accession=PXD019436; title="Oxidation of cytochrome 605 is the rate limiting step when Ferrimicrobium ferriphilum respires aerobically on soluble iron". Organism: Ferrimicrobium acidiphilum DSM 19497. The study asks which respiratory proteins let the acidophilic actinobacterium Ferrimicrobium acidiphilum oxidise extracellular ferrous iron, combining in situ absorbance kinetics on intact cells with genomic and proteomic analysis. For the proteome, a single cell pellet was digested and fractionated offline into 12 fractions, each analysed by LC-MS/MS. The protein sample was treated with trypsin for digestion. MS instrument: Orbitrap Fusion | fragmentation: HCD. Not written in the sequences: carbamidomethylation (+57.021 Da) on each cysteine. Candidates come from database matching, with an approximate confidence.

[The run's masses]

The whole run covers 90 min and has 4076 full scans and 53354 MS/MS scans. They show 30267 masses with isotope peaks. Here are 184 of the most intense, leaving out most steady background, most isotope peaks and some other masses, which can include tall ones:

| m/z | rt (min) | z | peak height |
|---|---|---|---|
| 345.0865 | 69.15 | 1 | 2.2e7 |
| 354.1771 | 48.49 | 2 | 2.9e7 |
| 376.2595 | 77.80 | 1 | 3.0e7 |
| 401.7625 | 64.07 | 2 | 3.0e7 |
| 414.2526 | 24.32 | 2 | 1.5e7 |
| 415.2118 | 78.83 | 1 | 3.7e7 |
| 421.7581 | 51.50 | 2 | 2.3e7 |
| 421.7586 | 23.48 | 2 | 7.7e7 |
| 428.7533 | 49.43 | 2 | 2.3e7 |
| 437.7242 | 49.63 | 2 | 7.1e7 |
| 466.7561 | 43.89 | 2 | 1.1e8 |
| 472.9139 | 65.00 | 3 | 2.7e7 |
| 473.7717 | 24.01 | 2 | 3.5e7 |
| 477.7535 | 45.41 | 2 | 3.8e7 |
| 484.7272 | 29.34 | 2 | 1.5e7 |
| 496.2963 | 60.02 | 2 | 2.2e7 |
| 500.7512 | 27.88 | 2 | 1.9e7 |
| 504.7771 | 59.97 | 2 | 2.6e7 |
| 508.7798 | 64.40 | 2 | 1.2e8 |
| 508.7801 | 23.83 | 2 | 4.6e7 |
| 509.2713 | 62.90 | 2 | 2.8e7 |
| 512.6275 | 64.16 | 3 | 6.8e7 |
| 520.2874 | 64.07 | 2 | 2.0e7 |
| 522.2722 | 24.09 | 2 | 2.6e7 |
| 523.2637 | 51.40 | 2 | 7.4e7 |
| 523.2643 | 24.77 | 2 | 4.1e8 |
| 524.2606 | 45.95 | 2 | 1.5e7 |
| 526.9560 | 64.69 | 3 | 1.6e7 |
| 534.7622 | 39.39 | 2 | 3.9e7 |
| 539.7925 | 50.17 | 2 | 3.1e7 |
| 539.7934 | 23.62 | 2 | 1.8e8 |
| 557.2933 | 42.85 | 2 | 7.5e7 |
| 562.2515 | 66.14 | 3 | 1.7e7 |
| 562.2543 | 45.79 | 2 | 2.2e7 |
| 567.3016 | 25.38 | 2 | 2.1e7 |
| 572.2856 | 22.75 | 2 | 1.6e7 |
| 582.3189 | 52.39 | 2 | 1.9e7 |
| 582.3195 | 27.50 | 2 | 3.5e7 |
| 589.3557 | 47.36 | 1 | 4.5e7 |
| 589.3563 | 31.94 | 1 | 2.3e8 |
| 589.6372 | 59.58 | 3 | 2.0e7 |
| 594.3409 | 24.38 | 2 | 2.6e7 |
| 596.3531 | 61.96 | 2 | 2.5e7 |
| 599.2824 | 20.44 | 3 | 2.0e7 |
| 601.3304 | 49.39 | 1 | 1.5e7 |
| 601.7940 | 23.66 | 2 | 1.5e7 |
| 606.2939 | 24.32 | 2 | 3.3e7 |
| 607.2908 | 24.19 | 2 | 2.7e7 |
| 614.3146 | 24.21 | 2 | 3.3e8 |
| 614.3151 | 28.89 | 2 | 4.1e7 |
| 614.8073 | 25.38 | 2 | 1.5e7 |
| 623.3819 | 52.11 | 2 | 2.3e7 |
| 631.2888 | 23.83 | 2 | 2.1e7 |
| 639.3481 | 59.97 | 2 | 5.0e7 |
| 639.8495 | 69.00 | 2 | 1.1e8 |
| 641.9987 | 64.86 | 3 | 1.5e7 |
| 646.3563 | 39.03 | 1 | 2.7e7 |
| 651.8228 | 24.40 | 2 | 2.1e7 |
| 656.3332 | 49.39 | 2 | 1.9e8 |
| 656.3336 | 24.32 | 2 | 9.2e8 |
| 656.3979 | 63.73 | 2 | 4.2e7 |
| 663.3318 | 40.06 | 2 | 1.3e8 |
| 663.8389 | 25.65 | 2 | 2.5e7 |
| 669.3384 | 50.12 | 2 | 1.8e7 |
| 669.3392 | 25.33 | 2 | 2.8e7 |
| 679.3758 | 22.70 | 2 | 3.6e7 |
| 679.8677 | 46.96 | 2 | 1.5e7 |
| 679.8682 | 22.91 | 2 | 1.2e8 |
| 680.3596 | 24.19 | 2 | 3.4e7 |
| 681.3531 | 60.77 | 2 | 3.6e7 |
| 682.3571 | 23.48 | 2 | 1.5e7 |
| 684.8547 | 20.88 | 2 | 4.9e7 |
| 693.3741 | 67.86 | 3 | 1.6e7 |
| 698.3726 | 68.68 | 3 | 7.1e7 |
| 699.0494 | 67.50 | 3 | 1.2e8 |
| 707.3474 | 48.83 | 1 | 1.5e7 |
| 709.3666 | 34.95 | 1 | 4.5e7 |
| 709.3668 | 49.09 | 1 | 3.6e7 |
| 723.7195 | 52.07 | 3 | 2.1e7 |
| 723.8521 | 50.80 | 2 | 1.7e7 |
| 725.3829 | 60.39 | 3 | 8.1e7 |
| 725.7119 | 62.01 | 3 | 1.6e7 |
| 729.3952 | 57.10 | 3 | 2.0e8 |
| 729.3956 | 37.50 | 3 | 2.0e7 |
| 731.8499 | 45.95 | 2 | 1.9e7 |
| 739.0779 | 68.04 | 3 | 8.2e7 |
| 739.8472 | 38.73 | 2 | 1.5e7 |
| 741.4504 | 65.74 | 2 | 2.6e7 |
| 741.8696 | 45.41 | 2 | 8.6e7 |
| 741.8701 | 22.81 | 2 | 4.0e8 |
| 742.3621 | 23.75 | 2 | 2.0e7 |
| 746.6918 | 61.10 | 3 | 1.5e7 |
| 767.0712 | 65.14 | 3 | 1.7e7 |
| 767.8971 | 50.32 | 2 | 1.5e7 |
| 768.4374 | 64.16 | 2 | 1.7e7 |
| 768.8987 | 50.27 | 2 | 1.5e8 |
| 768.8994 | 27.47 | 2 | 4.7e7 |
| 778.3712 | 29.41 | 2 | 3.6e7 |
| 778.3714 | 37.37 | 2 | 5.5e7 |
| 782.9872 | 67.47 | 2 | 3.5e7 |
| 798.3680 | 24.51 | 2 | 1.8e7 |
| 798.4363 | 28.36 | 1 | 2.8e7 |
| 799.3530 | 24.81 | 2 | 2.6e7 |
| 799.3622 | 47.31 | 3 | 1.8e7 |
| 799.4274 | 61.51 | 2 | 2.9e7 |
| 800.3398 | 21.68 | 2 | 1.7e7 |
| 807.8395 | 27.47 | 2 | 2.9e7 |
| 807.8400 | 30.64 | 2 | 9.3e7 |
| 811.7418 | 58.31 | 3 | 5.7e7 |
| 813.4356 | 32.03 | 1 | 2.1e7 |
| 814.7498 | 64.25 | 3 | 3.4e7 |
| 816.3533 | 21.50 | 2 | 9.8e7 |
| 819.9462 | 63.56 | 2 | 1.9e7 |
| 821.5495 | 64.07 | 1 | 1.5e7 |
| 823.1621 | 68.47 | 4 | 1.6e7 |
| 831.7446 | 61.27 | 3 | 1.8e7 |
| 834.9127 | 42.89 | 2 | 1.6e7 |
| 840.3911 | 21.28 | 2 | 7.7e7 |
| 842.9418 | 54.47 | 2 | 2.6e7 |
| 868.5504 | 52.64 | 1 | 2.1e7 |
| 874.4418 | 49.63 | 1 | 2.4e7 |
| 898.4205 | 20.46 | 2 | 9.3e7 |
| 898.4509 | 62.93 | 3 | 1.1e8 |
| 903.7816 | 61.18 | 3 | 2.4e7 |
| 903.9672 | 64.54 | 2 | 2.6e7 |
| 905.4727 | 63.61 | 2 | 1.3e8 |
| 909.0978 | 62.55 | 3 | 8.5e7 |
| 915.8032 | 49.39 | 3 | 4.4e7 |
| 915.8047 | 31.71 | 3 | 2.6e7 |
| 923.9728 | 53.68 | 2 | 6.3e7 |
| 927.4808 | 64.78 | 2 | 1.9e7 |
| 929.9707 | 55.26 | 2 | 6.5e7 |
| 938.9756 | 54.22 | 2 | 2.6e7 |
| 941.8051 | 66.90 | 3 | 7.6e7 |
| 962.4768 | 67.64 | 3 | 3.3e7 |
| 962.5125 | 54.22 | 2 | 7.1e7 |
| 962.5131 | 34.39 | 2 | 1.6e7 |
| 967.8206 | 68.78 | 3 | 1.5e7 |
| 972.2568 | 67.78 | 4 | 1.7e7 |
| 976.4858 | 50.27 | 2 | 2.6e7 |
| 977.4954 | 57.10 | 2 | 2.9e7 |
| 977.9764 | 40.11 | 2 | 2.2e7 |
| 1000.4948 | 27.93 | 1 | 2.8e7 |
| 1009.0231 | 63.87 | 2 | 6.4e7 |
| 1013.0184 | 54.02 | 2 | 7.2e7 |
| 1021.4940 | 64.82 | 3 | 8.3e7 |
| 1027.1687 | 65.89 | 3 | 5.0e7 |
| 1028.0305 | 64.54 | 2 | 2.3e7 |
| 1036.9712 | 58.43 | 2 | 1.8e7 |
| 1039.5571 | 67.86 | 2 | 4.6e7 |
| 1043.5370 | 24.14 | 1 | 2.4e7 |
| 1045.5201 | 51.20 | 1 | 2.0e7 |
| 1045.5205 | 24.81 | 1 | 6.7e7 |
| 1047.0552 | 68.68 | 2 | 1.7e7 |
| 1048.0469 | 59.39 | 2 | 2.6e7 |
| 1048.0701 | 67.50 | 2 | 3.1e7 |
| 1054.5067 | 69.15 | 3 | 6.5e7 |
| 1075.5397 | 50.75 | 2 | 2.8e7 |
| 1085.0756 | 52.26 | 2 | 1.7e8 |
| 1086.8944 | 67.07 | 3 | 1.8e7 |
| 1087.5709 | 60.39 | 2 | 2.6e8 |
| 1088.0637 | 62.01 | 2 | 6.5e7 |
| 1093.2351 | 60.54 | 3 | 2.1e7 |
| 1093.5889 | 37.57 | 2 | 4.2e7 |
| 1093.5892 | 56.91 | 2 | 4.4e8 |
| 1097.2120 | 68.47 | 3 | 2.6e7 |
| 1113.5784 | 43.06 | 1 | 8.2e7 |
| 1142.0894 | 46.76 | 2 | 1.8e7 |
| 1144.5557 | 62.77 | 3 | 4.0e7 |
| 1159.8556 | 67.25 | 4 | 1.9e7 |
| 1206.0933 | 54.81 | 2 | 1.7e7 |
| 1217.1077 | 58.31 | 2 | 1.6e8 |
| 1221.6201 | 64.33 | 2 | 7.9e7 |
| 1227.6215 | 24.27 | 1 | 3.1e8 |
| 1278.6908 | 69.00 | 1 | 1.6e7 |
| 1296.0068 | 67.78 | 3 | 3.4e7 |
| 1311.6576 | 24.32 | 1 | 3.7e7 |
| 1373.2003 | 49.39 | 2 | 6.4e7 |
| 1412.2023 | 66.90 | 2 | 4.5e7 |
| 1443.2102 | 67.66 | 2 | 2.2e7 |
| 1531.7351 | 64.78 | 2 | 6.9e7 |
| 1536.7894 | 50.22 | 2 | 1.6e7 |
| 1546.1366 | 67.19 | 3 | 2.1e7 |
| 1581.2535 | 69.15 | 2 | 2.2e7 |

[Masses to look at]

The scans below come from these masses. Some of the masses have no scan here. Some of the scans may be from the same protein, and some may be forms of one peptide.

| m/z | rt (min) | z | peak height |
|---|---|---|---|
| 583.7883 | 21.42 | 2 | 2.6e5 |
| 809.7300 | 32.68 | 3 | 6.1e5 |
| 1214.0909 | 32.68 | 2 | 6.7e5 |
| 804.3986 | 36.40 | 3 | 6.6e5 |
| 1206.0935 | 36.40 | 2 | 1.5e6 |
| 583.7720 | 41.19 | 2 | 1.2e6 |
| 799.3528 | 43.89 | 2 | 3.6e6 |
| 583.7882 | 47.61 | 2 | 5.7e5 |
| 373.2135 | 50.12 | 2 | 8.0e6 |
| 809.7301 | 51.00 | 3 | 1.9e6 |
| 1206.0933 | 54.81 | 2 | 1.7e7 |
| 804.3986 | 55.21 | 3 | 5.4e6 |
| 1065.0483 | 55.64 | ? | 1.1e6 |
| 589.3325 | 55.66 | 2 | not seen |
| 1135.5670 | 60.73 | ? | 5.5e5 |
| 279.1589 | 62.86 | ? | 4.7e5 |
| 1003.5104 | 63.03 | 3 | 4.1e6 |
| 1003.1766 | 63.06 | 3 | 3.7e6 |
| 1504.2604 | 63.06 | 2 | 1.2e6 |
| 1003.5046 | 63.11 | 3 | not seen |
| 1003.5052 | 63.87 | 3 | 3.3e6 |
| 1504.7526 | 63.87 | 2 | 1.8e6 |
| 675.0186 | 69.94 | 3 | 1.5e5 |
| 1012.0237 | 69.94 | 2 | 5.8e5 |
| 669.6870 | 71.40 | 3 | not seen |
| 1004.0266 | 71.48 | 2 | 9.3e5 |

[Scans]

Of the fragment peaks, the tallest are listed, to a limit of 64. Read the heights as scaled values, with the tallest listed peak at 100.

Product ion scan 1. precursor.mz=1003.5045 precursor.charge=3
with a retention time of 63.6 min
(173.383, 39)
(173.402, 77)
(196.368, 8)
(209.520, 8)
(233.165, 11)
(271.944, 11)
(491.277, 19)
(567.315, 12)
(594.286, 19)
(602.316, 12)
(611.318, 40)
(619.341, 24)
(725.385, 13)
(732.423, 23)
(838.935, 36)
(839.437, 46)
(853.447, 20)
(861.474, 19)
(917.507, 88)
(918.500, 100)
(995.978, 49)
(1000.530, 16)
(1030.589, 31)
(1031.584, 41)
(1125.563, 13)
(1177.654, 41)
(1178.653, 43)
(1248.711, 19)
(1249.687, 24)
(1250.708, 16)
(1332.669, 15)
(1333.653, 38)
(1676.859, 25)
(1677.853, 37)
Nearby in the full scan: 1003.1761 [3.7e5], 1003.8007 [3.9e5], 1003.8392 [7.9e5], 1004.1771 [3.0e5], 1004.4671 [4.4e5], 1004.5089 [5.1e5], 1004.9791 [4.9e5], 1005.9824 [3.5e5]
Assignment: ATNPGAVLEFGFQPNDTAFLGQ[Deamidated]LQSSGIK - fairly high
Source protein: Leucine-specific-binding protein (livK, A0A0D8FQH3)
Assigned peaks: 491.28 = y5; 567.32 = int(PGAVLE); 594.29 = b7-NH3; 602.32 = y6-NH3; 611.32 = b7; 619.34 = y6; 732.42 = y7; 838.94 = y16++; 839.44 = y16++ 13C; 853.45 = b9; 861.47 = y8; 918.50 = y9; 1000.53 = b10; 1031.58 = y10; 1178.65 = y11; 1249.69 = y12; 1332.67 = b13; 1676.86 = y16; 1677.85 = y16 13C

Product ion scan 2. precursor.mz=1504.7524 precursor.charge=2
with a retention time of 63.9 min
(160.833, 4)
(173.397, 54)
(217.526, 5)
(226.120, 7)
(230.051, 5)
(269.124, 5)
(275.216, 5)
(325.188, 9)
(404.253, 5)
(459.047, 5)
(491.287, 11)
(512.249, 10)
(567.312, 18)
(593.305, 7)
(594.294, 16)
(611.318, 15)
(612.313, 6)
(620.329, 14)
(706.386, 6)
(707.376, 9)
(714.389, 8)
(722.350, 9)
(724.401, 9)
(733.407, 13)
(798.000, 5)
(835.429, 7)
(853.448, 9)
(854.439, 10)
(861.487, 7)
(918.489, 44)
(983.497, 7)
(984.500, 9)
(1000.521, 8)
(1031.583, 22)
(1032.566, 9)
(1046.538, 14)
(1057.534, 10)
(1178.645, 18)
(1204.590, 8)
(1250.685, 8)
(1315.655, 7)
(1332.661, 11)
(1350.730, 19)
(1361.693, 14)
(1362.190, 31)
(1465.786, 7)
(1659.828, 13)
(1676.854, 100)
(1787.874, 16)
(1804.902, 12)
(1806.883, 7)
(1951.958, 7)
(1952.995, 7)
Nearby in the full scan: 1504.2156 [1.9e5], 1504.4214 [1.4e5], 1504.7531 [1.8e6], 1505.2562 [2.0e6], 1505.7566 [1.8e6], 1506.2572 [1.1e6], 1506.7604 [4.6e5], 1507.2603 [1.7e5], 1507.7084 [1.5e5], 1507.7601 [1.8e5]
The same neutral mass as scan 1, at another charge and at about the same time. A modification may sit on another residue here, which would move the fragments between the two sites. Recurring here: scan 1's b9, b10, b13, y5, y9, y10, y11 and y16.
Assignment: ATNPGAVLEFGFQPNDTAFLGQLQ[Deamidated]SSGIK - high
Source protein: Leucine-specific-binding protein (livK, A0A0D8FQH3)
Assigned peaks: 226.12 = int(QP); 269.12 = b3-H2O; 325.19 = int(PGAV); 404.25 = y4; 491.29 = y5; 512.25 = b6; 567.31 = int(PGAVLE); 593.31 = b7-H2O; 594.29 = b7-NH3; 611.32 = b7; 620.33 = y6; 706.39 = b8-H2O; 707.38 = b8-NH3; 724.40 = b8; 733.41 = y7; 835.43 = b9-H2O; 853.45 = b9; 918.49 = y9; 983.50 = b10-NH3; 984.50 = b10-NH3 13C; 1000.52 = b10; 1031.58 = y10; 1057.53 = b11; 1178.65 = y11; 1204.59 = b12; 1315.66 = b13-NH3; 1332.66 = b13; 1350.73 = y13; 1361.69 = y26++; 1362.19 = y26++ 13C; 1659.83 = y16-NH3; 1676.85 = y16; 1787.87 = y17-NH3; 1804.90 = y17; 1951.96 = y18

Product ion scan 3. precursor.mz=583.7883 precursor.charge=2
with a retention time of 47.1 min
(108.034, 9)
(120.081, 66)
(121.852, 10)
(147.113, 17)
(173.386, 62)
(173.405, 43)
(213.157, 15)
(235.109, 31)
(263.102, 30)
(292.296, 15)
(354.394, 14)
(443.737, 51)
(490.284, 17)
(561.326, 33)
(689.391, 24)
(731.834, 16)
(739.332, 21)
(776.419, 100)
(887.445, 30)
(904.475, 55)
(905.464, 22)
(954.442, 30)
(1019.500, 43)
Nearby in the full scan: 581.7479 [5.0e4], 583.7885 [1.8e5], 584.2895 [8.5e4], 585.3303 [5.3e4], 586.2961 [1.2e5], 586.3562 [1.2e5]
Assignment: FDQSQAETLK - high
Source protein: Leucine-specific-binding protein (livK, A0A0D8FQH3)
Assigned peaks: 120.08 = immonium F; 147.11 = y1; 235.11 = a2; 263.10 = b2; 443.74 = y8-H2O++; 490.28 = y4; 561.33 = y5; 689.39 = y6; 776.42 = y7; 887.45 = y8-NH3; 904.48 = y8; 1019.50 = y9

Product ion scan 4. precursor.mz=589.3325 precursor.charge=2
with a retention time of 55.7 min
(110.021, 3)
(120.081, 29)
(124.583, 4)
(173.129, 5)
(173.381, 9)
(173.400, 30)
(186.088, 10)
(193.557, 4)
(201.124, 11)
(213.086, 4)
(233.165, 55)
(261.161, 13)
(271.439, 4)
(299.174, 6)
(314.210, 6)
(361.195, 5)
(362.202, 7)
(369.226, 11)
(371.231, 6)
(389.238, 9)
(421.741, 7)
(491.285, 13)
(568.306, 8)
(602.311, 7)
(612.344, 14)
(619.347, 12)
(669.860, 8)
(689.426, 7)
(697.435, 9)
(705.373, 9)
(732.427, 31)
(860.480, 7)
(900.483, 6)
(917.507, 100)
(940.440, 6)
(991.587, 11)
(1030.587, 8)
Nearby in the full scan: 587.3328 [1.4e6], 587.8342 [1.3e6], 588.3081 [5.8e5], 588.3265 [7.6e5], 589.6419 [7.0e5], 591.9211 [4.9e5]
Compared with scan 1, the neutral mass is about 1830.84 Da lighter. The peaks in common include that scan's y5, y6 and y7.
Assignment: FLGQLQSSGIK - high
Source protein: Leucine-specific-binding protein (livK, A0A0D8FQH3)
Assigned peaks: 120.08 = immonium F; 186.09 = int(GQ); 233.17 = a2; 261.16 = b2; 299.17 = int(LGQ); 421.74 = y8-H2O++; 491.29 = y5; 602.31 = y6-NH3; 619.35 = y6; 732.43 = y7; 860.48 = y8; 900.48 = y9-NH3; 917.51 = y9; 1030.59 = y10

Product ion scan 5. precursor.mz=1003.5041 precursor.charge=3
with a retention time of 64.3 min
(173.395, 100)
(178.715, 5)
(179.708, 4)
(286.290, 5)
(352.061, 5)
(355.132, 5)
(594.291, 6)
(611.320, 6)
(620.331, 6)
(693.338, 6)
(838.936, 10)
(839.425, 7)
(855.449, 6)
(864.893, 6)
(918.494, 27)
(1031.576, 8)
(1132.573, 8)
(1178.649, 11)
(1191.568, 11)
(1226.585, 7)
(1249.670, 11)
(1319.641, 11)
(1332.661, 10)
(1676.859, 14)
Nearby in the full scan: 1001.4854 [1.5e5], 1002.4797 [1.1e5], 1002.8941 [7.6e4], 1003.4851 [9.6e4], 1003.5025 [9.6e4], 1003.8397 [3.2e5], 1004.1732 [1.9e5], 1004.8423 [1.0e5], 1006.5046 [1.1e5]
Same neutral mass as scan 2, at another charge and at about the same time. Recurring here: that scan's b7, b13, y6, y9, y10, y11 and y16.
Assignment: ATNPGAVLEFGFQPNDTAFLGQLQ[Deamidated]SSGIK - medium; else ATNPGAVLEFGFQPNDTAFLGQ[Deamidated]LQSSGIK - very low
Localization is not certain.
Source protein: Leucine-specific-binding protein (livK, A0A0D8FQH3)
Assigned peaks for the leading candidate: 594.29 = b7-NH3; 611.32 = b7; 620.33 = y6; 838.94 = y16++; 918.49 = y9; 1031.58 = y10; 1178.65 = y11; 1249.67 = y12; 1332.66 = b13; 1676.86 = y16

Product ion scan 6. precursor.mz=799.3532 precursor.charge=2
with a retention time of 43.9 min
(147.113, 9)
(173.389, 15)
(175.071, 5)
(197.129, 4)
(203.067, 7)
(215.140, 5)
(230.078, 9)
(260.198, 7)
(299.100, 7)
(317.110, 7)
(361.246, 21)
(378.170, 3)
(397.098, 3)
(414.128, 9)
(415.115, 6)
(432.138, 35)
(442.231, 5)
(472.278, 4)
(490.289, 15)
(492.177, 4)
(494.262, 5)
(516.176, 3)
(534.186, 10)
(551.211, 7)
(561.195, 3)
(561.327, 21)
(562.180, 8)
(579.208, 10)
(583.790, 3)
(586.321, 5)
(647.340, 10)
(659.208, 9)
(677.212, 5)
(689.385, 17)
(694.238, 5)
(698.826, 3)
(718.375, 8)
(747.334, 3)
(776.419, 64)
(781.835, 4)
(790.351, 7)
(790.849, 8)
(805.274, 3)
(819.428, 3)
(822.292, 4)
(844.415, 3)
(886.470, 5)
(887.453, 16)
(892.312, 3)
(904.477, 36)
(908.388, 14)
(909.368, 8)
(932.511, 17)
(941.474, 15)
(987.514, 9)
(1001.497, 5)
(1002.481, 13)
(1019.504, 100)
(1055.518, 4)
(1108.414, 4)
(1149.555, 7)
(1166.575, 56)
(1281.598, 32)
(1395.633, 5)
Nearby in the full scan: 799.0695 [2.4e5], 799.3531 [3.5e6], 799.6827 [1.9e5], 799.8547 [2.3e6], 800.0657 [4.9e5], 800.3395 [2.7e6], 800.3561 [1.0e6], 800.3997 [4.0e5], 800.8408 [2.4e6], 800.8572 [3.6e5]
Relative to scan 3, this peptide measures about 431.13 Da heavier. Recurring here: scan 3's y1, y4, y5, y6, y7, y8 and y9. Shifted by that mass: scan 3's b2 to 694.24 (b6 here).
Assignment: DSNDFDQSQAETLK - high
Source protein: Leucine-specific-binding protein (livK, A0A0D8FQH3)
Assigned peaks: 147.11 = y1; 175.07 = a2; 197.13 = int(TL-H2O); 203.07 = b2; 215.14 = int(TL); 230.08 = int(ND); 260.20 = y2; 299.10 = b3-H2O; 317.11 = b3; 361.25 = y3; 414.13 = b4-H2O; 415.12 = b4-NH3; 432.14 = b4; 472.28 = y4-H2O; 490.29 = y4; 492.18 = int(NDFD); 551.21 = a5; 561.20 = b5-H2O; 561.33 = y5; 562.18 = b5-NH3; 579.21 = b5; 583.79 = y10++; 677.21 = b6-NH3; 689.39 = y6; 694.24 = b6; 776.42 = y7; 790.35 = parent-H2O++; 790.85 = parent-NH3++; 805.27 = b7-NH3; 822.29 = b7; 886.47 = y8-H2O; 887.45 = y8-NH3; 904.48 = y8; 1001.50 = y9-H2O; 1002.48 = y9-NH3; 1019.50 = y9; 1108.41 = b10; 1149.56 = y10-NH3; 1166.58 = y10; 1281.60 = y11; 1395.63 = y12

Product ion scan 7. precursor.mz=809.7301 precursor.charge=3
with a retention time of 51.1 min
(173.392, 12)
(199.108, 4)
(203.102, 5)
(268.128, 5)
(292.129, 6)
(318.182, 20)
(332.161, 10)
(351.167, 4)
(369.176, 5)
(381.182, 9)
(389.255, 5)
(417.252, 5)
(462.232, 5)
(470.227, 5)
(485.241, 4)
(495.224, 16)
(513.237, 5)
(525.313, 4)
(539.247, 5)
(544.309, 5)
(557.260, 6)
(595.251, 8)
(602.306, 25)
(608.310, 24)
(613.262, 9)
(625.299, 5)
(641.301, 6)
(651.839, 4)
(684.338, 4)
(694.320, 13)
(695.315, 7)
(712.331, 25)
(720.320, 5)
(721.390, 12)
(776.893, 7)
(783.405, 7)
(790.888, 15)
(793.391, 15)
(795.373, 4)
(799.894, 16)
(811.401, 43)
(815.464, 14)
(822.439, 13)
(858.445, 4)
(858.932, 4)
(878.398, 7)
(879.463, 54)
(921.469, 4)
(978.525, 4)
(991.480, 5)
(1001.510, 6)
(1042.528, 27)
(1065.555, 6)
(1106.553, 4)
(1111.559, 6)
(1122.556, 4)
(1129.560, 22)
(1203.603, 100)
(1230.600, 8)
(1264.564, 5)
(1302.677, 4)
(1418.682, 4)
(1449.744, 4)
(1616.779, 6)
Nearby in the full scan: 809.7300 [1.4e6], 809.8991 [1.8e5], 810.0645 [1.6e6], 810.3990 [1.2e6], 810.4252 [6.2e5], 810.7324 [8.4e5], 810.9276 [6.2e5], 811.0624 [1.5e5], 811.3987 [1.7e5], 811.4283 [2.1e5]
Assignment: VSYYQAVPTSTTSYGTIINSM[Oxidation]K - high
Source protein: Leucine-specific-binding protein (livK, A0A0D8FQH3)
Assigned peaks: 199.11 = int(PT); 203.10 = int(TT); 292.13 = int(YQ); 332.16 = b3-H2O; 381.18 = y3; 485.24 = a4; 495.22 = y4; 513.24 = b4; 544.31 = y5-CH4SO; 608.31 = y5; 641.30 = b5; 684.34 = a6; 694.32 = b6-H2O; 695.32 = b6-NH3; 712.33 = b6; 721.39 = y6; 783.41 = a7; 793.39 = b7-H2O; 799.89 = y15-H2O++; 811.40 = b7; 815.46 = y8-CH4SO; 822.44 = y7; 858.45 = y16++; 879.46 = y8; 978.53 = y9-CH4SO; 991.48 = b9-H2O; 1042.53 = y9; 1065.56 = y10-CH4SO; 1111.56 = y10-H2O; 1129.56 = y10; 1230.60 = y11; 1418.68 = y13; 1616.78 = y15

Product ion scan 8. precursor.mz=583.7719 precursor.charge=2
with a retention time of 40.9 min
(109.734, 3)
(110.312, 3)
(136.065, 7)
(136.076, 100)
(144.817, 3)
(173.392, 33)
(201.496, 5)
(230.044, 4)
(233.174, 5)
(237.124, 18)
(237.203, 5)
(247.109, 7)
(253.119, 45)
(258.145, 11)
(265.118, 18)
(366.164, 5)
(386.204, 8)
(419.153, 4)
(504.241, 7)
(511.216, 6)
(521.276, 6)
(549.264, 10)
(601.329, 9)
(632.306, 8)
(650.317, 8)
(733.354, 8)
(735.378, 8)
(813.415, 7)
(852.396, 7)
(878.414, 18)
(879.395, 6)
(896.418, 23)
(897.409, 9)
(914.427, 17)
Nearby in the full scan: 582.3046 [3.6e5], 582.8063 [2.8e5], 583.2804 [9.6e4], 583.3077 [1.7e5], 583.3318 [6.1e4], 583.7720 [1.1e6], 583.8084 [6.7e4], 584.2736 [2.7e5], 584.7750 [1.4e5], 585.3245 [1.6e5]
Assignment: SGLQYTYTYA - high
Source protein: Leucine-specific-binding protein (livK, A0A0D8FQH3)
Assigned peaks: 136.08 = immonium Y; 237.12 = int(YT-CO); 247.11 = int(YT-H2O); 253.12 = y2; 258.15 = b3; 265.12 = int(YT); 366.16 = int(TYT); 386.20 = b4; 521.28 = a5; 549.26 = b5; 632.31 = b6-H2O; 650.32 = b6; 896.42 = b8-H2O; 897.41 = b8-NH3; 914.43 = b8

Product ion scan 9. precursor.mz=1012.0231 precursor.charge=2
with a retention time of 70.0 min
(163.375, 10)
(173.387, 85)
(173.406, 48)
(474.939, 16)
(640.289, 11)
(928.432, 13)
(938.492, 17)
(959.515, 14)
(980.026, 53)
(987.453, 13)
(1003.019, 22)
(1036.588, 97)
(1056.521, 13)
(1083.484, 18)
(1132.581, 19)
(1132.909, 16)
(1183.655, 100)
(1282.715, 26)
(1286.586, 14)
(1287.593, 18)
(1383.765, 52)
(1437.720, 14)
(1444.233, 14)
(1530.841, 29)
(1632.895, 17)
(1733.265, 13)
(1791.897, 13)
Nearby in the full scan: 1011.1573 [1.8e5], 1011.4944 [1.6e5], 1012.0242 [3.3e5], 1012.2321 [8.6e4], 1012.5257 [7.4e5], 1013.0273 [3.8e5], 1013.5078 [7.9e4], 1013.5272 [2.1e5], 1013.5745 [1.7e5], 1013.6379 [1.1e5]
Assignment: FPM[Oxidation]TFTVFPGQLFSLFK - fairly high
Source protein: Leucine-specific-binding protein (livK, A0A0D8FQH3)
Assigned peaks: 640.29 = b5; 938.49 = y16++; 980.03 = parent-CH4SO++; 987.45 = b8; 1003.02 = parent-H2O++; 1036.59 = y9; 1183.66 = y10; 1282.72 = y11; 1383.77 = y12; 1530.84 = y13

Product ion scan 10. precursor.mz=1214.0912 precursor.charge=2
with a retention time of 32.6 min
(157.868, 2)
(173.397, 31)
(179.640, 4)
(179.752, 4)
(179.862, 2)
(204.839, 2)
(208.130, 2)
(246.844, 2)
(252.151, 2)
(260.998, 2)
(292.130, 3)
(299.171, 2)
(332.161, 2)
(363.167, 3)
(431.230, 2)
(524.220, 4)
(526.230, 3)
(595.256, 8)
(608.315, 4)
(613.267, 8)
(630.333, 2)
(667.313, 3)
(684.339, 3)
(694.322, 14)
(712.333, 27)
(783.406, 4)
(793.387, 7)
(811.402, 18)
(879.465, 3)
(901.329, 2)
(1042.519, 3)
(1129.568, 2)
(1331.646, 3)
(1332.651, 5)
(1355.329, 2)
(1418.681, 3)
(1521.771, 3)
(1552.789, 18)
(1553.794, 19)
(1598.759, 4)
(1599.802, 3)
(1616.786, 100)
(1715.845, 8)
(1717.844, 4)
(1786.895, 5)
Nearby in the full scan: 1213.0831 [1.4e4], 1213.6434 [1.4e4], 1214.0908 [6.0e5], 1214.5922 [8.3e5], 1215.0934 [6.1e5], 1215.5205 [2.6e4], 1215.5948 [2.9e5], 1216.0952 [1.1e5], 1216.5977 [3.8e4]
The same neutral mass as scan 7, at another charge, but 18 min earlier. Shared peaks include scan 7's b6, b7, y5, y8, y9, y10, y13 and y15.
Assignment: VSYYQAVPTSTTSYGTIINSM[Oxidation]K - fairly high
Source protein: Leucine-specific-binding protein (livK, A0A0D8FQH3)
Assigned peaks: 292.13 = int(YQ); 299.17 = int(QAV); 332.16 = b3-H2O; 363.17 = y3-H2O; 431.23 = y4-CH4SO; 526.23 = int(YYQA); 608.32 = y5; 684.34 = a6; 694.32 = b6-H2O; 712.33 = b6; 783.41 = a7; 793.39 = b7-H2O; 811.40 = b7; 879.47 = y8; 1042.52 = y9; 1129.57 = y10; 1331.65 = y12; 1332.65 = y12 13C; 1418.68 = y13; 1552.79 = y15-CH4SO; 1553.79 = y15-CH4SO 13C; 1598.76 = y15-H2O; 1616.79 = y15; 1715.85 = y16; 1786.90 = y17

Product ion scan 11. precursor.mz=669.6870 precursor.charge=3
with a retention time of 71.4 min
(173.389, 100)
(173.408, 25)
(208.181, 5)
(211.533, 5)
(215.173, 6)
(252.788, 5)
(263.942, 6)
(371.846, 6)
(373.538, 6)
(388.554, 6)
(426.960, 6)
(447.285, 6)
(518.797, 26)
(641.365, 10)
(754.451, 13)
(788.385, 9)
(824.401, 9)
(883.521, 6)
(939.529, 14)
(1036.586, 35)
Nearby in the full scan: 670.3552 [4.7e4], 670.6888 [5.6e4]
Assignment: FPMTFTVFPGQLFSLFK - fairly high
Source protein: Leucine-specific-binding protein (livK, A0A0D8FQH3)
Assigned peaks: 518.80 = y9++; 641.37 = y5; 754.45 = y6; 824.40 = b7; 939.53 = y8; 1036.59 = y9

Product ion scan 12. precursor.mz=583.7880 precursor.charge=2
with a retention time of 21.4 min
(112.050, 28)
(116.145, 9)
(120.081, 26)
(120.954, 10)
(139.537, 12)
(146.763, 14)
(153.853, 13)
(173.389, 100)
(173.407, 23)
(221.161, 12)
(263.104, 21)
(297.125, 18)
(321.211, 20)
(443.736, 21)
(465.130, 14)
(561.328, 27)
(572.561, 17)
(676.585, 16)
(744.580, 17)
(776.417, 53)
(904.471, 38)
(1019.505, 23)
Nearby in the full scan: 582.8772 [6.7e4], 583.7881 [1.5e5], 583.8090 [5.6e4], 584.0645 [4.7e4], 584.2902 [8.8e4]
Same precursor as scan 3, but 26 min earlier. Recurring here: scan 3's b2, y5, y7, y8 and y9.
Assignment: FDQSQAETLK - fairly high
Source protein: Leucine-specific-binding protein (livK, A0A0D8FQH3)
Assigned peaks: 120.08 = immonium F; 263.10 = b2; 443.74 = y8-H2O++; 561.33 = y5; 776.42 = y7; 904.47 = y8; 1019.51 = y9

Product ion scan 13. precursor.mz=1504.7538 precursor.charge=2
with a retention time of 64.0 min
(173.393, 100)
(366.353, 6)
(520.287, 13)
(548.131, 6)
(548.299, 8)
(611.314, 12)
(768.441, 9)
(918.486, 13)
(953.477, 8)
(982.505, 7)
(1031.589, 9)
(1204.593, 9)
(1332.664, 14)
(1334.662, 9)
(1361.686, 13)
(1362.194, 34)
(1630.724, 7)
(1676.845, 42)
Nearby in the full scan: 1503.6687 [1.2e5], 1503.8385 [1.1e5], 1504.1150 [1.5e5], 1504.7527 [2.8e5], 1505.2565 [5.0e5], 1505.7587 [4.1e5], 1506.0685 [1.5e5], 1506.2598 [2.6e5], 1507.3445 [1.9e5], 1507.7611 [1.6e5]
Assignment: ATNPGAVLEFGFQPNDTAFLGQ[Deamidated]LQSSGIK - very low; else ATNPGAVLEFGFQPNDTAFLGQLQ[Deamidated]SSGIK - very low
Localization is not certain.
Source protein: Leucine-specific-binding protein (livK, A0A0D8FQH3), if the peptide is right
Assigned peaks for the leading candidate: 611.31 = b7; 918.49 = y9; 982.51 = b10-H2O; 1204.59 = b12; 1332.66 = b13; 1361.69 = y26++; 1362.19 = y26++ 13C; 1676.85 = y16

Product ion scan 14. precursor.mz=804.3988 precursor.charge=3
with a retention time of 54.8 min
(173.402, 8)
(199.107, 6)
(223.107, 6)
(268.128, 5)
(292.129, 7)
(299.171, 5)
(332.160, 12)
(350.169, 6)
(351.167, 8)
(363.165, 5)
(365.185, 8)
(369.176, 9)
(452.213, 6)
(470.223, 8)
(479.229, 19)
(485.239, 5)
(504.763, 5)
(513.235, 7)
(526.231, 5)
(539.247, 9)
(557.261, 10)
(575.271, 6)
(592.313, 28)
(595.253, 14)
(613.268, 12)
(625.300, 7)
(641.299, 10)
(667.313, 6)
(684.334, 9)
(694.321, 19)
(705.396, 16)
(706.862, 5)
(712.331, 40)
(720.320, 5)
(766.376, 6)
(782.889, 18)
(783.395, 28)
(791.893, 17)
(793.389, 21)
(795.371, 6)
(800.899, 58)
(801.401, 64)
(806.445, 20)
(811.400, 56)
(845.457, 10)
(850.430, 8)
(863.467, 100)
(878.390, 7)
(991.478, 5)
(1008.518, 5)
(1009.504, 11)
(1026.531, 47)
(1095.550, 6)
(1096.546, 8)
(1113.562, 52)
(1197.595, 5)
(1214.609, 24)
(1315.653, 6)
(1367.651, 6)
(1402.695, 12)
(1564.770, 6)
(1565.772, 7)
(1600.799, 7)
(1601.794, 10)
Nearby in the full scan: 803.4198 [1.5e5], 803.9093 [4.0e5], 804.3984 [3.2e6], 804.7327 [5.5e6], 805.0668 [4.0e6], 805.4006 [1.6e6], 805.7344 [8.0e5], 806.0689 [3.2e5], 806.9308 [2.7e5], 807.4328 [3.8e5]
Against scan 10, the neutral mass is about 15.99 Da lighter. Shared peaks include scan 10's b6 and b7. Shifted by that mass: scan 10's y5 to 592.31, y8 to 863.47, y9 to 1026.53, y10 to 1113.56, y12 to 1315.65.
Assignment: VSYYQAVPTSTTSYGTIINSMK - high
Source protein: Leucine-specific-binding protein (livK, A0A0D8FQH3)
Assigned peaks: 199.11 = int(PT); 292.13 = int(YQ); 299.17 = int(QAV); 332.16 = b3-H2O; 350.17 = b3; 363.17 = int(YQA); 365.19 = y3; 479.23 = y4; 485.24 = a4; 504.76 = y9-H2O++; 513.24 = b4; 526.23 = int(YYQA); 575.27 = int(PTSTTS); 592.31 = y5; 641.30 = b5; 684.33 = a6; 694.32 = b6-H2O; 705.40 = y6; 712.33 = b6; 791.89 = y15-H2O++; 793.39 = b7-H2O; 800.90 = y15++; 801.40 = y15++ 13C; 806.45 = y7; 811.40 = b7; 845.46 = y8-H2O; 850.43 = y16++; 863.47 = y8; 1008.52 = y9-H2O; 1009.50 = b9; 1026.53 = y9; 1095.55 = y10-H2O; 1096.55 = y10-H2O 13C; 1113.56 = y10; 1214.61 = y11; 1315.65 = y12; 1367.65 = b13-H2O; 1402.70 = y13; 1600.80 = y15; 1601.79 = y15 13C

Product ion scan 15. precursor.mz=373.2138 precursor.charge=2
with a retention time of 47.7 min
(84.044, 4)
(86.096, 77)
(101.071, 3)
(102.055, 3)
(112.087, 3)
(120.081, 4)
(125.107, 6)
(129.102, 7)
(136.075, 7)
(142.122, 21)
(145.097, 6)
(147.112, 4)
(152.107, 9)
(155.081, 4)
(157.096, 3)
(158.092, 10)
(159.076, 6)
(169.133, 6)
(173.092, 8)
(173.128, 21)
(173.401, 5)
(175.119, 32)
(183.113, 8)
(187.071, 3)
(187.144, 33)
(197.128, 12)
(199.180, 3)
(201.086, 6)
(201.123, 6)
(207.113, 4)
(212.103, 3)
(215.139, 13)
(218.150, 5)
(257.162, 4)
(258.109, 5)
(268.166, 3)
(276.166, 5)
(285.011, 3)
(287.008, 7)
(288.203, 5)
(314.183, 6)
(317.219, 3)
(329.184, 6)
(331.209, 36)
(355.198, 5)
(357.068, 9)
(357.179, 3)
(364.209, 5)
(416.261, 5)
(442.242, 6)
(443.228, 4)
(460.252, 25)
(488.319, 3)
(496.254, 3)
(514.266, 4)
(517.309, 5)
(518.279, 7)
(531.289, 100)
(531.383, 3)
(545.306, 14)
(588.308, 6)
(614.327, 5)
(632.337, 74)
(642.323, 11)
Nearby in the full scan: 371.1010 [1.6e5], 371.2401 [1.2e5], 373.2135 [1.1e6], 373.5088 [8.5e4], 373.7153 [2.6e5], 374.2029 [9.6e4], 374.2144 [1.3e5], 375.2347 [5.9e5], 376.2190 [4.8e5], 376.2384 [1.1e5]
Assignment: LTAEGVR - fairly high
Source protein: Leucine-specific-binding protein (livK, A0A0D8FQH3)
Assigned peaks: 84.04 = immonium E-H2O; 86.10 = immonium L/I; 102.06 = immonium E; 112.09 = immonium R-NH3; 129.10 = int(GV-CO); 145.10 = int(TA-CO); 155.08 = int(TA-H2O); 157.10 = int(GV); 158.09 = y1-NH3; 159.08 = int(EG-CO); 173.09 = int(TA); 175.12 = y1; 187.07 = int(EG); 187.14 = a2; 197.13 = b2-H2O; 201.09 = int(AE); 215.14 = b2; 257.16 = y2-NH3; 258.11 = int(AEG); 268.17 = b3-H2O; 314.18 = y3-NH3; 331.21 = y3; 357.18 = int(AEGV); 364.21 = parent-H2O++; 442.24 = y4-H2O; 443.23 = y4-NH3; 460.25 = y4; 514.27 = y5-NH3; 531.29 = y5; 614.33 = y6-H2O; 632.34 = y6

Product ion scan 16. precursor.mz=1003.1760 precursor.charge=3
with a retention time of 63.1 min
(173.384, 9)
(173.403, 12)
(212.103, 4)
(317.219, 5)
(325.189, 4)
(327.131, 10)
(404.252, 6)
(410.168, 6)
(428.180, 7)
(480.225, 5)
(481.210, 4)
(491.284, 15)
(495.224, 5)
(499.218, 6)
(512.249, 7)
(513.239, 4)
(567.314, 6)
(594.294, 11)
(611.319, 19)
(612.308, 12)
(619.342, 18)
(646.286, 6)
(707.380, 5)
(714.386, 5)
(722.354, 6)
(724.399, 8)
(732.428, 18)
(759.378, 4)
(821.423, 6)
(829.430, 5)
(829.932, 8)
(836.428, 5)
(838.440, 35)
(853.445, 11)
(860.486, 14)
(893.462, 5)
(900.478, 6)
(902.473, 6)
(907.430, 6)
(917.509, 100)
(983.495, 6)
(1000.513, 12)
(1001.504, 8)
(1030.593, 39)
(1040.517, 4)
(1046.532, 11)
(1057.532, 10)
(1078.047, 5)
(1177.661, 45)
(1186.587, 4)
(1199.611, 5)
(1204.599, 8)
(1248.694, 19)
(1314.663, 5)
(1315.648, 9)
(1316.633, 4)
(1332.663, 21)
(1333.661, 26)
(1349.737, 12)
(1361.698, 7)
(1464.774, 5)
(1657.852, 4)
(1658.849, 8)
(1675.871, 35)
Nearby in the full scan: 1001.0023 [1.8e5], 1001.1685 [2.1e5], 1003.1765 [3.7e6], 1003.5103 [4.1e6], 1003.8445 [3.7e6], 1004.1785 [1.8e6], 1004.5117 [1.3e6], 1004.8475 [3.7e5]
Compared with scan 2, this peptide measures about 0.98 Da lighter. Recurring here: scan 2's b8, b9, b10, b11, b12, b13, y4 and y5. Moved by the same mass: that scan's y6 to 619.34, y7 to 732.43, y9 to 917.51, y10 to 1030.59, y11 to 1177.66.
Assignment: ATNPGAVLEFGFQPNDTAFLGQLQSSGIK - high
Source protein: Leucine-specific-binding protein (livK, A0A0D8FQH3)
Assigned peaks: 212.10 = int(NP); 317.22 = y3; 325.19 = int(PGAV); 327.13 = int(PND); 404.25 = y4; 428.18 = int(PNDT); 480.23 = int(FGFQ); 481.21 = int(EFGF); 491.28 = y5; 495.22 = b6-NH3; 499.22 = int(PNDTA); 512.25 = b6; 567.31 = int(PGAVLE); 594.29 = b7-NH3; 611.32 = b7; 619.34 = y6; 646.29 = int(PNDTAF); 707.38 = b8-NH3; 724.40 = b8; 732.43 = y7; 829.43 = y16-H2O++; 829.93 = y16-NH3++; 838.44 = y16++; 853.45 = b9; 860.49 = y8; 893.46 = y17-H2O++; 900.48 = y9-NH3; 902.47 = y17++; 917.51 = y9; 983.50 = b10-NH3; 1000.51 = b10; 1030.59 = y10; 1040.52 = b11-NH3; 1057.53 = b11; 1078.05 = y20++; 1177.66 = y11; 1186.59 = b12-H2O; 1204.60 = b12; 1248.69 = y12; 1314.66 = b13-H2O; 1332.66 = b13; 1333.66 = b13 13C; 1349.74 = y13; 1464.77 = y14; 1657.85 = y16-H2O; 1658.85 = y16-NH3; 1675.87 = y16

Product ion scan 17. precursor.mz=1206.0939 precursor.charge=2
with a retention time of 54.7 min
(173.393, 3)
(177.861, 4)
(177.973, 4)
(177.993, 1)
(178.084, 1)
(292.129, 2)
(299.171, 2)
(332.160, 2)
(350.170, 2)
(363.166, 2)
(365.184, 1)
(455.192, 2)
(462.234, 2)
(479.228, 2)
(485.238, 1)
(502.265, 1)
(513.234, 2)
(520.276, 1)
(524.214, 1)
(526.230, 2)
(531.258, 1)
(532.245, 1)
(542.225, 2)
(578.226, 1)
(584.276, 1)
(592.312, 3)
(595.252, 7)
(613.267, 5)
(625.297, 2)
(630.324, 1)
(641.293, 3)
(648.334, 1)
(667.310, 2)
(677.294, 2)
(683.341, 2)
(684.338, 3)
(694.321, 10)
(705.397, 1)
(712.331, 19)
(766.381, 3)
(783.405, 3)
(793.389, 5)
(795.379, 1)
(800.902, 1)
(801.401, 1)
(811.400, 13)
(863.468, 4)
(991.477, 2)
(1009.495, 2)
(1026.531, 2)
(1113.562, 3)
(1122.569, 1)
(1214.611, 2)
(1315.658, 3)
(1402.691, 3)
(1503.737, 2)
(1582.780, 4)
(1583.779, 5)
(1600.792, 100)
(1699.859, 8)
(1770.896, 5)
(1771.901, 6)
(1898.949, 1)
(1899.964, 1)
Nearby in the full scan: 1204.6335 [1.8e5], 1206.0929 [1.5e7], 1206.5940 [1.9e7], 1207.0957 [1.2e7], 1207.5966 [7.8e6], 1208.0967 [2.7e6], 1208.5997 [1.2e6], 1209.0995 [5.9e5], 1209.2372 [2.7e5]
Same neutral mass as scan 14, in a different charge state and at about the same time. The peaks in common include scan 14's y8, y9, y10, y11, y12, y13, y15 and y15++.
Assignment: VSYYQAVPTSTTSYGTIINSMK - high
Source protein: Leucine-specific-binding protein (livK, A0A0D8FQH3)
Assigned peaks: 292.13 = int(YQ); 299.17 = int(QAV); 332.16 = b3-H2O; 350.17 = b3; 363.17 = int(YQA); 365.18 = y3; 455.19 = int(YYQ); 462.23 = int(YQAV); 479.23 = y4; 485.24 = a4; 513.23 = b4; 526.23 = int(YYQA); 542.23 = int(SYYQ); 592.31 = y5; 641.29 = b5; 684.34 = a6; 694.32 = b6-H2O; 705.40 = y6; 712.33 = b6; 783.41 = a7; 793.39 = b7-H2O; 800.90 = y15++; 801.40 = y15++ 13C; 811.40 = b7; 863.47 = y8; 1009.50 = b9; 1026.53 = y9; 1113.56 = y10; 1214.61 = y11; 1315.66 = y12; 1402.69 = y13; 1503.74 = y14; 1582.78 = y15-H2O; 1583.78 = y15-H2O 13C; 1600.79 = y15; 1699.86 = y16; 1770.90 = y17; 1771.90 = y17 13C; 1898.95 = y18; 1899.96 = y18 13C

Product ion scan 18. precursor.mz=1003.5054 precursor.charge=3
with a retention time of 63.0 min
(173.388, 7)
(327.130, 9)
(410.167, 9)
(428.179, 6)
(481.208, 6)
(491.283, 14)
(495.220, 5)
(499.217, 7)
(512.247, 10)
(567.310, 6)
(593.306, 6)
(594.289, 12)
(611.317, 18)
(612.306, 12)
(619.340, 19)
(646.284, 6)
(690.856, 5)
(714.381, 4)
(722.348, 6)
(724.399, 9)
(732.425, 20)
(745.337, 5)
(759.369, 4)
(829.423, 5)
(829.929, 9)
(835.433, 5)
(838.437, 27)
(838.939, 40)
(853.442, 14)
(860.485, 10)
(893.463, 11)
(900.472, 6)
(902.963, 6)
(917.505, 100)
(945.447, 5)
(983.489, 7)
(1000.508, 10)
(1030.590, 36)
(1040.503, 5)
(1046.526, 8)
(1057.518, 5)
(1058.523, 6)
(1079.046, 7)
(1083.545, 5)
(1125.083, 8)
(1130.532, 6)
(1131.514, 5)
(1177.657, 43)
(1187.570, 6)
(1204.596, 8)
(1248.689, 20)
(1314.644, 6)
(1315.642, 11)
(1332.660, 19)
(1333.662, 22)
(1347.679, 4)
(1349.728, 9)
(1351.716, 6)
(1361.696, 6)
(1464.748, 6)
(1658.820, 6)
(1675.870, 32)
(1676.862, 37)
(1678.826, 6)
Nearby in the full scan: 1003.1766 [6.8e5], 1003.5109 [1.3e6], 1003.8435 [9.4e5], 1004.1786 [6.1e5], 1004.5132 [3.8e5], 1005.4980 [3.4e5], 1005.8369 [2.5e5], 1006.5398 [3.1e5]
The same precursor as scan 1. A modification may sit on another residue here, which would move the fragments between the two sites. The peaks in common include scan 1's b9, b10, b13, y5, y6, y7, y16 and y16++.
Assignment: ATNPGAVLEFGFQPN[Deamidated]DTAFLGQLQSSGIK - medium; else ATNPGAVLEFGFQ[Deamidated]PNDTAFLGQLQSSGIK - very low
Localization is not certain.
Source protein: Leucine-specific-binding protein (livK, A0A0D8FQH3)
Assigned peaks for the leading candidate: 481.21 = int(EFGF); 491.28 = y5; 495.22 = b6-NH3; 512.25 = b6; 593.31 = b7-H2O; 594.29 = b7-NH3; 611.32 = b7; 619.34 = y6; 724.40 = b8; 732.43 = y7; 829.93 = y16-H2O++; 835.43 = b9-H2O; 838.94 = y16++; 853.44 = b9; 860.49 = y8; 900.47 = y9-NH3; 902.96 = y17++; 917.51 = y9; 983.49 = b10-NH3; 1000.51 = b10; 1030.59 = y10; 1040.50 = b11-NH3; 1057.52 = b11; 1058.52 = b11 13C; 1177.66 = y11; 1187.57 = b12-NH3; 1204.60 = b12; 1248.69 = y12; 1314.64 = b13-H2O; 1315.64 = b13-NH3; 1332.66 = b13; 1333.66 = b13 13C; 1349.73 = y13; 1361.70 = y26++; 1658.82 = y16-H2O; 1676.86 = y16

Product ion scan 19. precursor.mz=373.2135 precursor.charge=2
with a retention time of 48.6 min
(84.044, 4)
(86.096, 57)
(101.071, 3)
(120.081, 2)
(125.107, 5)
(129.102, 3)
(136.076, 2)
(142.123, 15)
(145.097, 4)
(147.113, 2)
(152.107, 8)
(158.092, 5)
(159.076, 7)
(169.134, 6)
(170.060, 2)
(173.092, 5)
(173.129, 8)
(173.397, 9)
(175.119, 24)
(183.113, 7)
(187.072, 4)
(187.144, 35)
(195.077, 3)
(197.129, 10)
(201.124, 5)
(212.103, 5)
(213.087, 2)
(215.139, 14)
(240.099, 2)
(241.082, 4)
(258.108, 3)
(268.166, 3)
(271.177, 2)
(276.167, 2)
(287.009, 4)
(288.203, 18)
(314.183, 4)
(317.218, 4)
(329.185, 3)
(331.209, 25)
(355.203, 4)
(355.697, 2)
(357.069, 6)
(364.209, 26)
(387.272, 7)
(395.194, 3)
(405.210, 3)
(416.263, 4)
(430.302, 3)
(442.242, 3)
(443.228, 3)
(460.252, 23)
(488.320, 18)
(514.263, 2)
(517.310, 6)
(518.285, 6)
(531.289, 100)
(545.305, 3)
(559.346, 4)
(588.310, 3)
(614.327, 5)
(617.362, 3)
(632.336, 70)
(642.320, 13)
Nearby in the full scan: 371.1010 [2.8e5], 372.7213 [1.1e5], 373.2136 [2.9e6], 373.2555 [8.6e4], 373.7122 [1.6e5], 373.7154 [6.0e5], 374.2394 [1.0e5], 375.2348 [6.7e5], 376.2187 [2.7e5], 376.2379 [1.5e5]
The same precursor as scan 15. The peaks in common include that scan's b2, y1, y3, y4, y5 and y6.
Assignment: LTAEGVR - fairly high
Source protein: Leucine-specific-binding protein (livK, A0A0D8FQH3)
Assigned peaks: 84.04 = immonium E-H2O; 86.10 = immonium L/I; 145.10 = int(TA-CO); 158.09 = y1-NH3; 159.08 = int(EG-CO); 173.09 = int(TA); 175.12 = y1; 187.07 = int(EG); 187.14 = a2; 197.13 = b2-H2O; 215.14 = b2; 240.10 = int(AEG-H2O); 258.11 = int(AEG); 268.17 = b3-H2O; 314.18 = y3-NH3; 331.21 = y3; 364.21 = parent-H2O++; 442.24 = y4-H2O; 443.23 = y4-NH3; 460.25 = y4; 514.26 = y5-NH3; 531.29 = y5; 614.33 = y6-H2O; 632.34 = y6

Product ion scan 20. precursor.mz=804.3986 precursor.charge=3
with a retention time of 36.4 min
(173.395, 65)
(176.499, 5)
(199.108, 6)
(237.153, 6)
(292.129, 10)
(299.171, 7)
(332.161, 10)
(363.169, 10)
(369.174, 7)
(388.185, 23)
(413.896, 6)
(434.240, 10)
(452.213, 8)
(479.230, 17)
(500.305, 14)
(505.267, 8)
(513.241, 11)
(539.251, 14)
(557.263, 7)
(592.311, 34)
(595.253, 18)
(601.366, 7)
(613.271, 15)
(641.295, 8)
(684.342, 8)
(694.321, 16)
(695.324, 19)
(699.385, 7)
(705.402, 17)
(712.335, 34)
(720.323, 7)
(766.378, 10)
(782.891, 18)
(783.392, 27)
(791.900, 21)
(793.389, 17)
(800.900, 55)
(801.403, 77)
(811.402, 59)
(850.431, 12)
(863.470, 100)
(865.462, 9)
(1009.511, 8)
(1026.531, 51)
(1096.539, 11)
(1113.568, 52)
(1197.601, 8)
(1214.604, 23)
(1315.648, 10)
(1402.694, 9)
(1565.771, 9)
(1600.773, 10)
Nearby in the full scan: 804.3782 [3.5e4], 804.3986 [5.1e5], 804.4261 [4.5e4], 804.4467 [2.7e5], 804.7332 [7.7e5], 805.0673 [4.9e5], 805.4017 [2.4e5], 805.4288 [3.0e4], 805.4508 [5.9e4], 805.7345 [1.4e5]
Same precursor as scan 14, but 18 min earlier. Recurring here: that scan's y9, y10, y11, y12, y13, y15, y15++ and y16++.
Assignment: VSYYQAVPTSTTSYGTIINSMK - high
Source protein: Leucine-specific-binding protein (livK, A0A0D8FQH3)
Assigned peaks: 199.11 = int(PT); 292.13 = int(YQ); 299.17 = int(QAV); 332.16 = b3-H2O; 363.17 = int(YQA); 479.23 = y4; 513.24 = b4; 592.31 = y5; 641.30 = b5; 684.34 = a6; 694.32 = b6-H2O; 705.40 = y6; 712.34 = b6; 791.90 = y15-H2O++; 793.39 = b7-H2O; 800.90 = y15++; 801.40 = y15++ 13C; 811.40 = b7; 850.43 = y16++; 863.47 = y8; 1009.51 = b9; 1026.53 = y9; 1096.54 = b10; 1113.57 = y10; 1197.60 = b11; 1214.60 = y11; 1315.65 = y12; 1402.69 = y13; 1600.77 = y15

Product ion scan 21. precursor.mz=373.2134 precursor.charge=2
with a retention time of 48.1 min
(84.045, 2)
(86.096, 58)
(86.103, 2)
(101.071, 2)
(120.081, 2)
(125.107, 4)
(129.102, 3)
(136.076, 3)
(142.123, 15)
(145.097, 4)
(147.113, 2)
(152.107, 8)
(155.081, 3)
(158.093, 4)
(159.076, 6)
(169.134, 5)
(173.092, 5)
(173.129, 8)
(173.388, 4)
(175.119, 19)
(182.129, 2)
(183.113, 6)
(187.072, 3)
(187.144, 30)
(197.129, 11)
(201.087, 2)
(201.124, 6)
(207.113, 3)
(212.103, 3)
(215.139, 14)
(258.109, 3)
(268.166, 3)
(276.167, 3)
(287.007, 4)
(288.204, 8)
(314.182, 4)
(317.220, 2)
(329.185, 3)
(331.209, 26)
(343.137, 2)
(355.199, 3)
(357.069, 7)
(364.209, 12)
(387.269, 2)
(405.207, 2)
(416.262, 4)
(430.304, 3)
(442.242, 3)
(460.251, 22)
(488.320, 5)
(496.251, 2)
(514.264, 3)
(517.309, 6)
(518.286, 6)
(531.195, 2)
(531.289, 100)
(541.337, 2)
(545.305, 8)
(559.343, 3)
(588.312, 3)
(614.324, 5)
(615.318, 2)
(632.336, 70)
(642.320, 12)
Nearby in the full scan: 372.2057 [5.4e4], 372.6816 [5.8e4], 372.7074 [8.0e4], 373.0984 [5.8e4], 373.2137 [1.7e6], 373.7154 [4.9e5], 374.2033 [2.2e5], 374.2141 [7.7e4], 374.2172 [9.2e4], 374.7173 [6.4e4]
The same precursor as scan 19 and at about the same time. Shared peaks include scan 19's b2, y1, y3, y4, y5 and y6.
Assignment: LTAEGVR - fairly high
Source protein: Leucine-specific-binding protein (livK, A0A0D8FQH3)
Assigned peaks: 84.05 = immonium E-H2O; 86.10 = immonium L/I; 145.10 = int(TA-CO); 155.08 = int(TA-H2O); 158.09 = y1-NH3; 159.08 = int(EG-CO); 173.09 = int(TA); 175.12 = y1; 187.07 = int(EG); 187.14 = a2; 197.13 = b2-H2O; 201.09 = int(AE); 215.14 = b2; 258.11 = int(AEG); 268.17 = b3-H2O; 314.18 = y3-NH3; 331.21 = y3; 364.21 = parent-H2O++; 442.24 = y4-H2O; 460.25 = y4; 514.26 = y5-NH3; 531.29 = y5; 614.32 = y6-H2O; 632.34 = y6

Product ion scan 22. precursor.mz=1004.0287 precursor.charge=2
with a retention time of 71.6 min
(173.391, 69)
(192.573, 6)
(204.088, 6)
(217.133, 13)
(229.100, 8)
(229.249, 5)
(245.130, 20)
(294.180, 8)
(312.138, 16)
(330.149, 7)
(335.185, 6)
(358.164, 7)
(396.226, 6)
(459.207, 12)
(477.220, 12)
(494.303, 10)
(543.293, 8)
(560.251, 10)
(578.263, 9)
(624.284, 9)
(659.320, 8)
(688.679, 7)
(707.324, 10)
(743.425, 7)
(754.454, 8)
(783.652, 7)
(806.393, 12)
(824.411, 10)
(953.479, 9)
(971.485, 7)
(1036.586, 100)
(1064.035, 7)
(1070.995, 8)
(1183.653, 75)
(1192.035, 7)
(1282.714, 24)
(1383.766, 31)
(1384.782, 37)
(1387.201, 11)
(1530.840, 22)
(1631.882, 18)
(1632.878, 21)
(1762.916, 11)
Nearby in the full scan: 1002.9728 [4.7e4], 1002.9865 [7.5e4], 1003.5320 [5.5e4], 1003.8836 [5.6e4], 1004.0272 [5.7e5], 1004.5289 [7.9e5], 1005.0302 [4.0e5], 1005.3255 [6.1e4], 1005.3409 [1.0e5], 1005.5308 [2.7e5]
Same neutral mass as scan 11, at another charge and at about the same time. The peaks in common include scan 11's b7, y6 and y9.
Assignment: FPMTFTVFPGQLFSLFK - high
Source protein: Leucine-specific-binding protein (livK, A0A0D8FQH3)
Assigned peaks: 217.13 = a2; 229.10 = int(PM); 245.13 = b2; 294.18 = y2; 312.14 = int(PMT-H2O); 330.15 = int(PMT); 358.16 = b3-H2O; 396.23 = int(PGQL); 459.21 = b4-H2O; 477.22 = b4; 494.30 = y4; 543.29 = int(PGQLF); 578.26 = int(PMTFT); 624.28 = b5; 707.32 = b6-H2O; 754.45 = y6; 806.39 = b7-H2O; 824.41 = b7; 971.49 = b8; 1036.59 = y9; 1183.65 = y10; 1282.71 = y11; 1383.77 = y12; 1530.84 = y13; 1631.88 = y14; 1632.88 = y14 13C; 1762.92 = y15

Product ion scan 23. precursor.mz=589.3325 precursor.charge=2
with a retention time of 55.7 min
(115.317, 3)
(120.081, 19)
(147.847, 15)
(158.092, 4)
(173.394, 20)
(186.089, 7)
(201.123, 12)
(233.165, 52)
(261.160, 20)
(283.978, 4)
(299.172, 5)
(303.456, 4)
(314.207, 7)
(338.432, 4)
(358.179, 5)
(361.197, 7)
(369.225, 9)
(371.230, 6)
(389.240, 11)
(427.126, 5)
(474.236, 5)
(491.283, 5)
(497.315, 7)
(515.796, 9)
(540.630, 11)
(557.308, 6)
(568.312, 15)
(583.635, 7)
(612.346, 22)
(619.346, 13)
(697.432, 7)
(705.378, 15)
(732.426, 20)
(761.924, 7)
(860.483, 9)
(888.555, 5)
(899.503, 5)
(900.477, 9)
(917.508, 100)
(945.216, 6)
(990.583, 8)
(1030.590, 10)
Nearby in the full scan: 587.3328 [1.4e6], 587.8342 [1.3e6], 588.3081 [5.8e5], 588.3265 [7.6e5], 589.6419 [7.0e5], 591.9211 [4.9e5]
Same precursor as scan 4 and at about the same time. The peaks in common include that scan's b2, y5, y6, y7, y8, y9 and y10.
Assignment: FLGQLQSSGIK - high
Source protein: Leucine-specific-binding protein (livK, A0A0D8FQH3)
Assigned peaks: 120.08 = immonium F; 158.09 = int(GQ-CO); 186.09 = int(GQ); 233.17 = a2; 261.16 = b2; 299.17 = int(LGQ); 491.28 = y5; 515.80 = y10++; 619.35 = y6; 732.43 = y7; 860.48 = y8; 899.50 = y9-H2O; 900.48 = y9-NH3; 917.51 = y9; 1030.59 = y10

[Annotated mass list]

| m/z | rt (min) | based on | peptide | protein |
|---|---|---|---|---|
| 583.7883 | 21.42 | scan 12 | FDQSQAETLK | livK |
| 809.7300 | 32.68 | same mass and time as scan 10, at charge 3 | VSYYQAVPTSTTSYGTIINSM[Oxidation]K | livK |
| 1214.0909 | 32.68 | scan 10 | VSYYQAVPTSTTSYGTIINSM[Oxidation]K | livK |
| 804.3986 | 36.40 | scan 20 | VSYYQAVPTSTTSYGTIINSMK | livK |
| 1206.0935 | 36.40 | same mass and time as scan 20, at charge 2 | VSYYQAVPTSTTSYGTIINSMK | livK |
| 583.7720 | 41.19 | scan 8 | SGLQYTYTYA | livK |
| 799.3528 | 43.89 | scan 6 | DSNDFDQSQAETLK | livK |
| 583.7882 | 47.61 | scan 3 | FDQSQAETLK | livK |
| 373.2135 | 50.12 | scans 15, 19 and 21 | LTAEGVR | livK |
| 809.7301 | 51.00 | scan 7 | VSYYQAVPTSTTSYGTIINSM[Oxidation]K | livK |
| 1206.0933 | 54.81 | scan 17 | VSYYQAVPTSTTSYGTIINSMK | livK |
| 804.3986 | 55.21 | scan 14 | VSYYQAVPTSTTSYGTIINSMK | livK |
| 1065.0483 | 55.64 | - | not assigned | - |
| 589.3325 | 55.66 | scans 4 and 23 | FLGQLQSSGIK | livK |
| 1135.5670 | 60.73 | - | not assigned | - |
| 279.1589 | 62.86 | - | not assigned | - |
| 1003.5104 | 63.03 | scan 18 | ATNPGAVLEFGFQPN[Deamidated]DTAFLGQLQSSGIK (site uncertain) | livK |
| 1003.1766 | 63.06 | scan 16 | ATNPGAVLEFGFQPNDTAFLGQLQSSGIK | livK |
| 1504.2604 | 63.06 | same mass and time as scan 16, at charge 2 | ATNPGAVLEFGFQPNDTAFLGQLQSSGIK | livK |
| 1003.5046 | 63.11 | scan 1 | ATNPGAVLEFGFQPNDTAFLGQ[Deamidated]LQSSGIK | livK |
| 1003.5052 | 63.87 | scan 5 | ATNPGAVLEFGFQPNDTAFLGQLQ[Deamidated]SSGIK (site uncertain) | livK |
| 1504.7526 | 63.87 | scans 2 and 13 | ATNPGAVLEFGFQPNDTAFLGQLQ[Deamidated]SSGIK | livK |
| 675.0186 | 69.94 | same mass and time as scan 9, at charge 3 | FPM[Oxidation]TFTVFPGQLFSLFK | livK |
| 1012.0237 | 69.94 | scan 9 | FPM[Oxidation]TFTVFPGQLFSLFK | livK |
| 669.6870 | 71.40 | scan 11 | FPMTFTVFPGQLFSLFK | livK |
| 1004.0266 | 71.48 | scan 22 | FPMTFTVFPGQLFSLFK | livK |

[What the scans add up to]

- Scans 1, 2, 3, 4, 5, 6, 7, 8, 9, 10, 11, 12, 14, 15, 16, 17, 18, 19, 20, 21, 22 and 23: 8 peptides of Leucine-specific-binding protein (livK, A0A0D8FQH3). These scans cover residues 193-206, 209-283 and 289-298 of its 421 residues. Scan 13 may belong here too.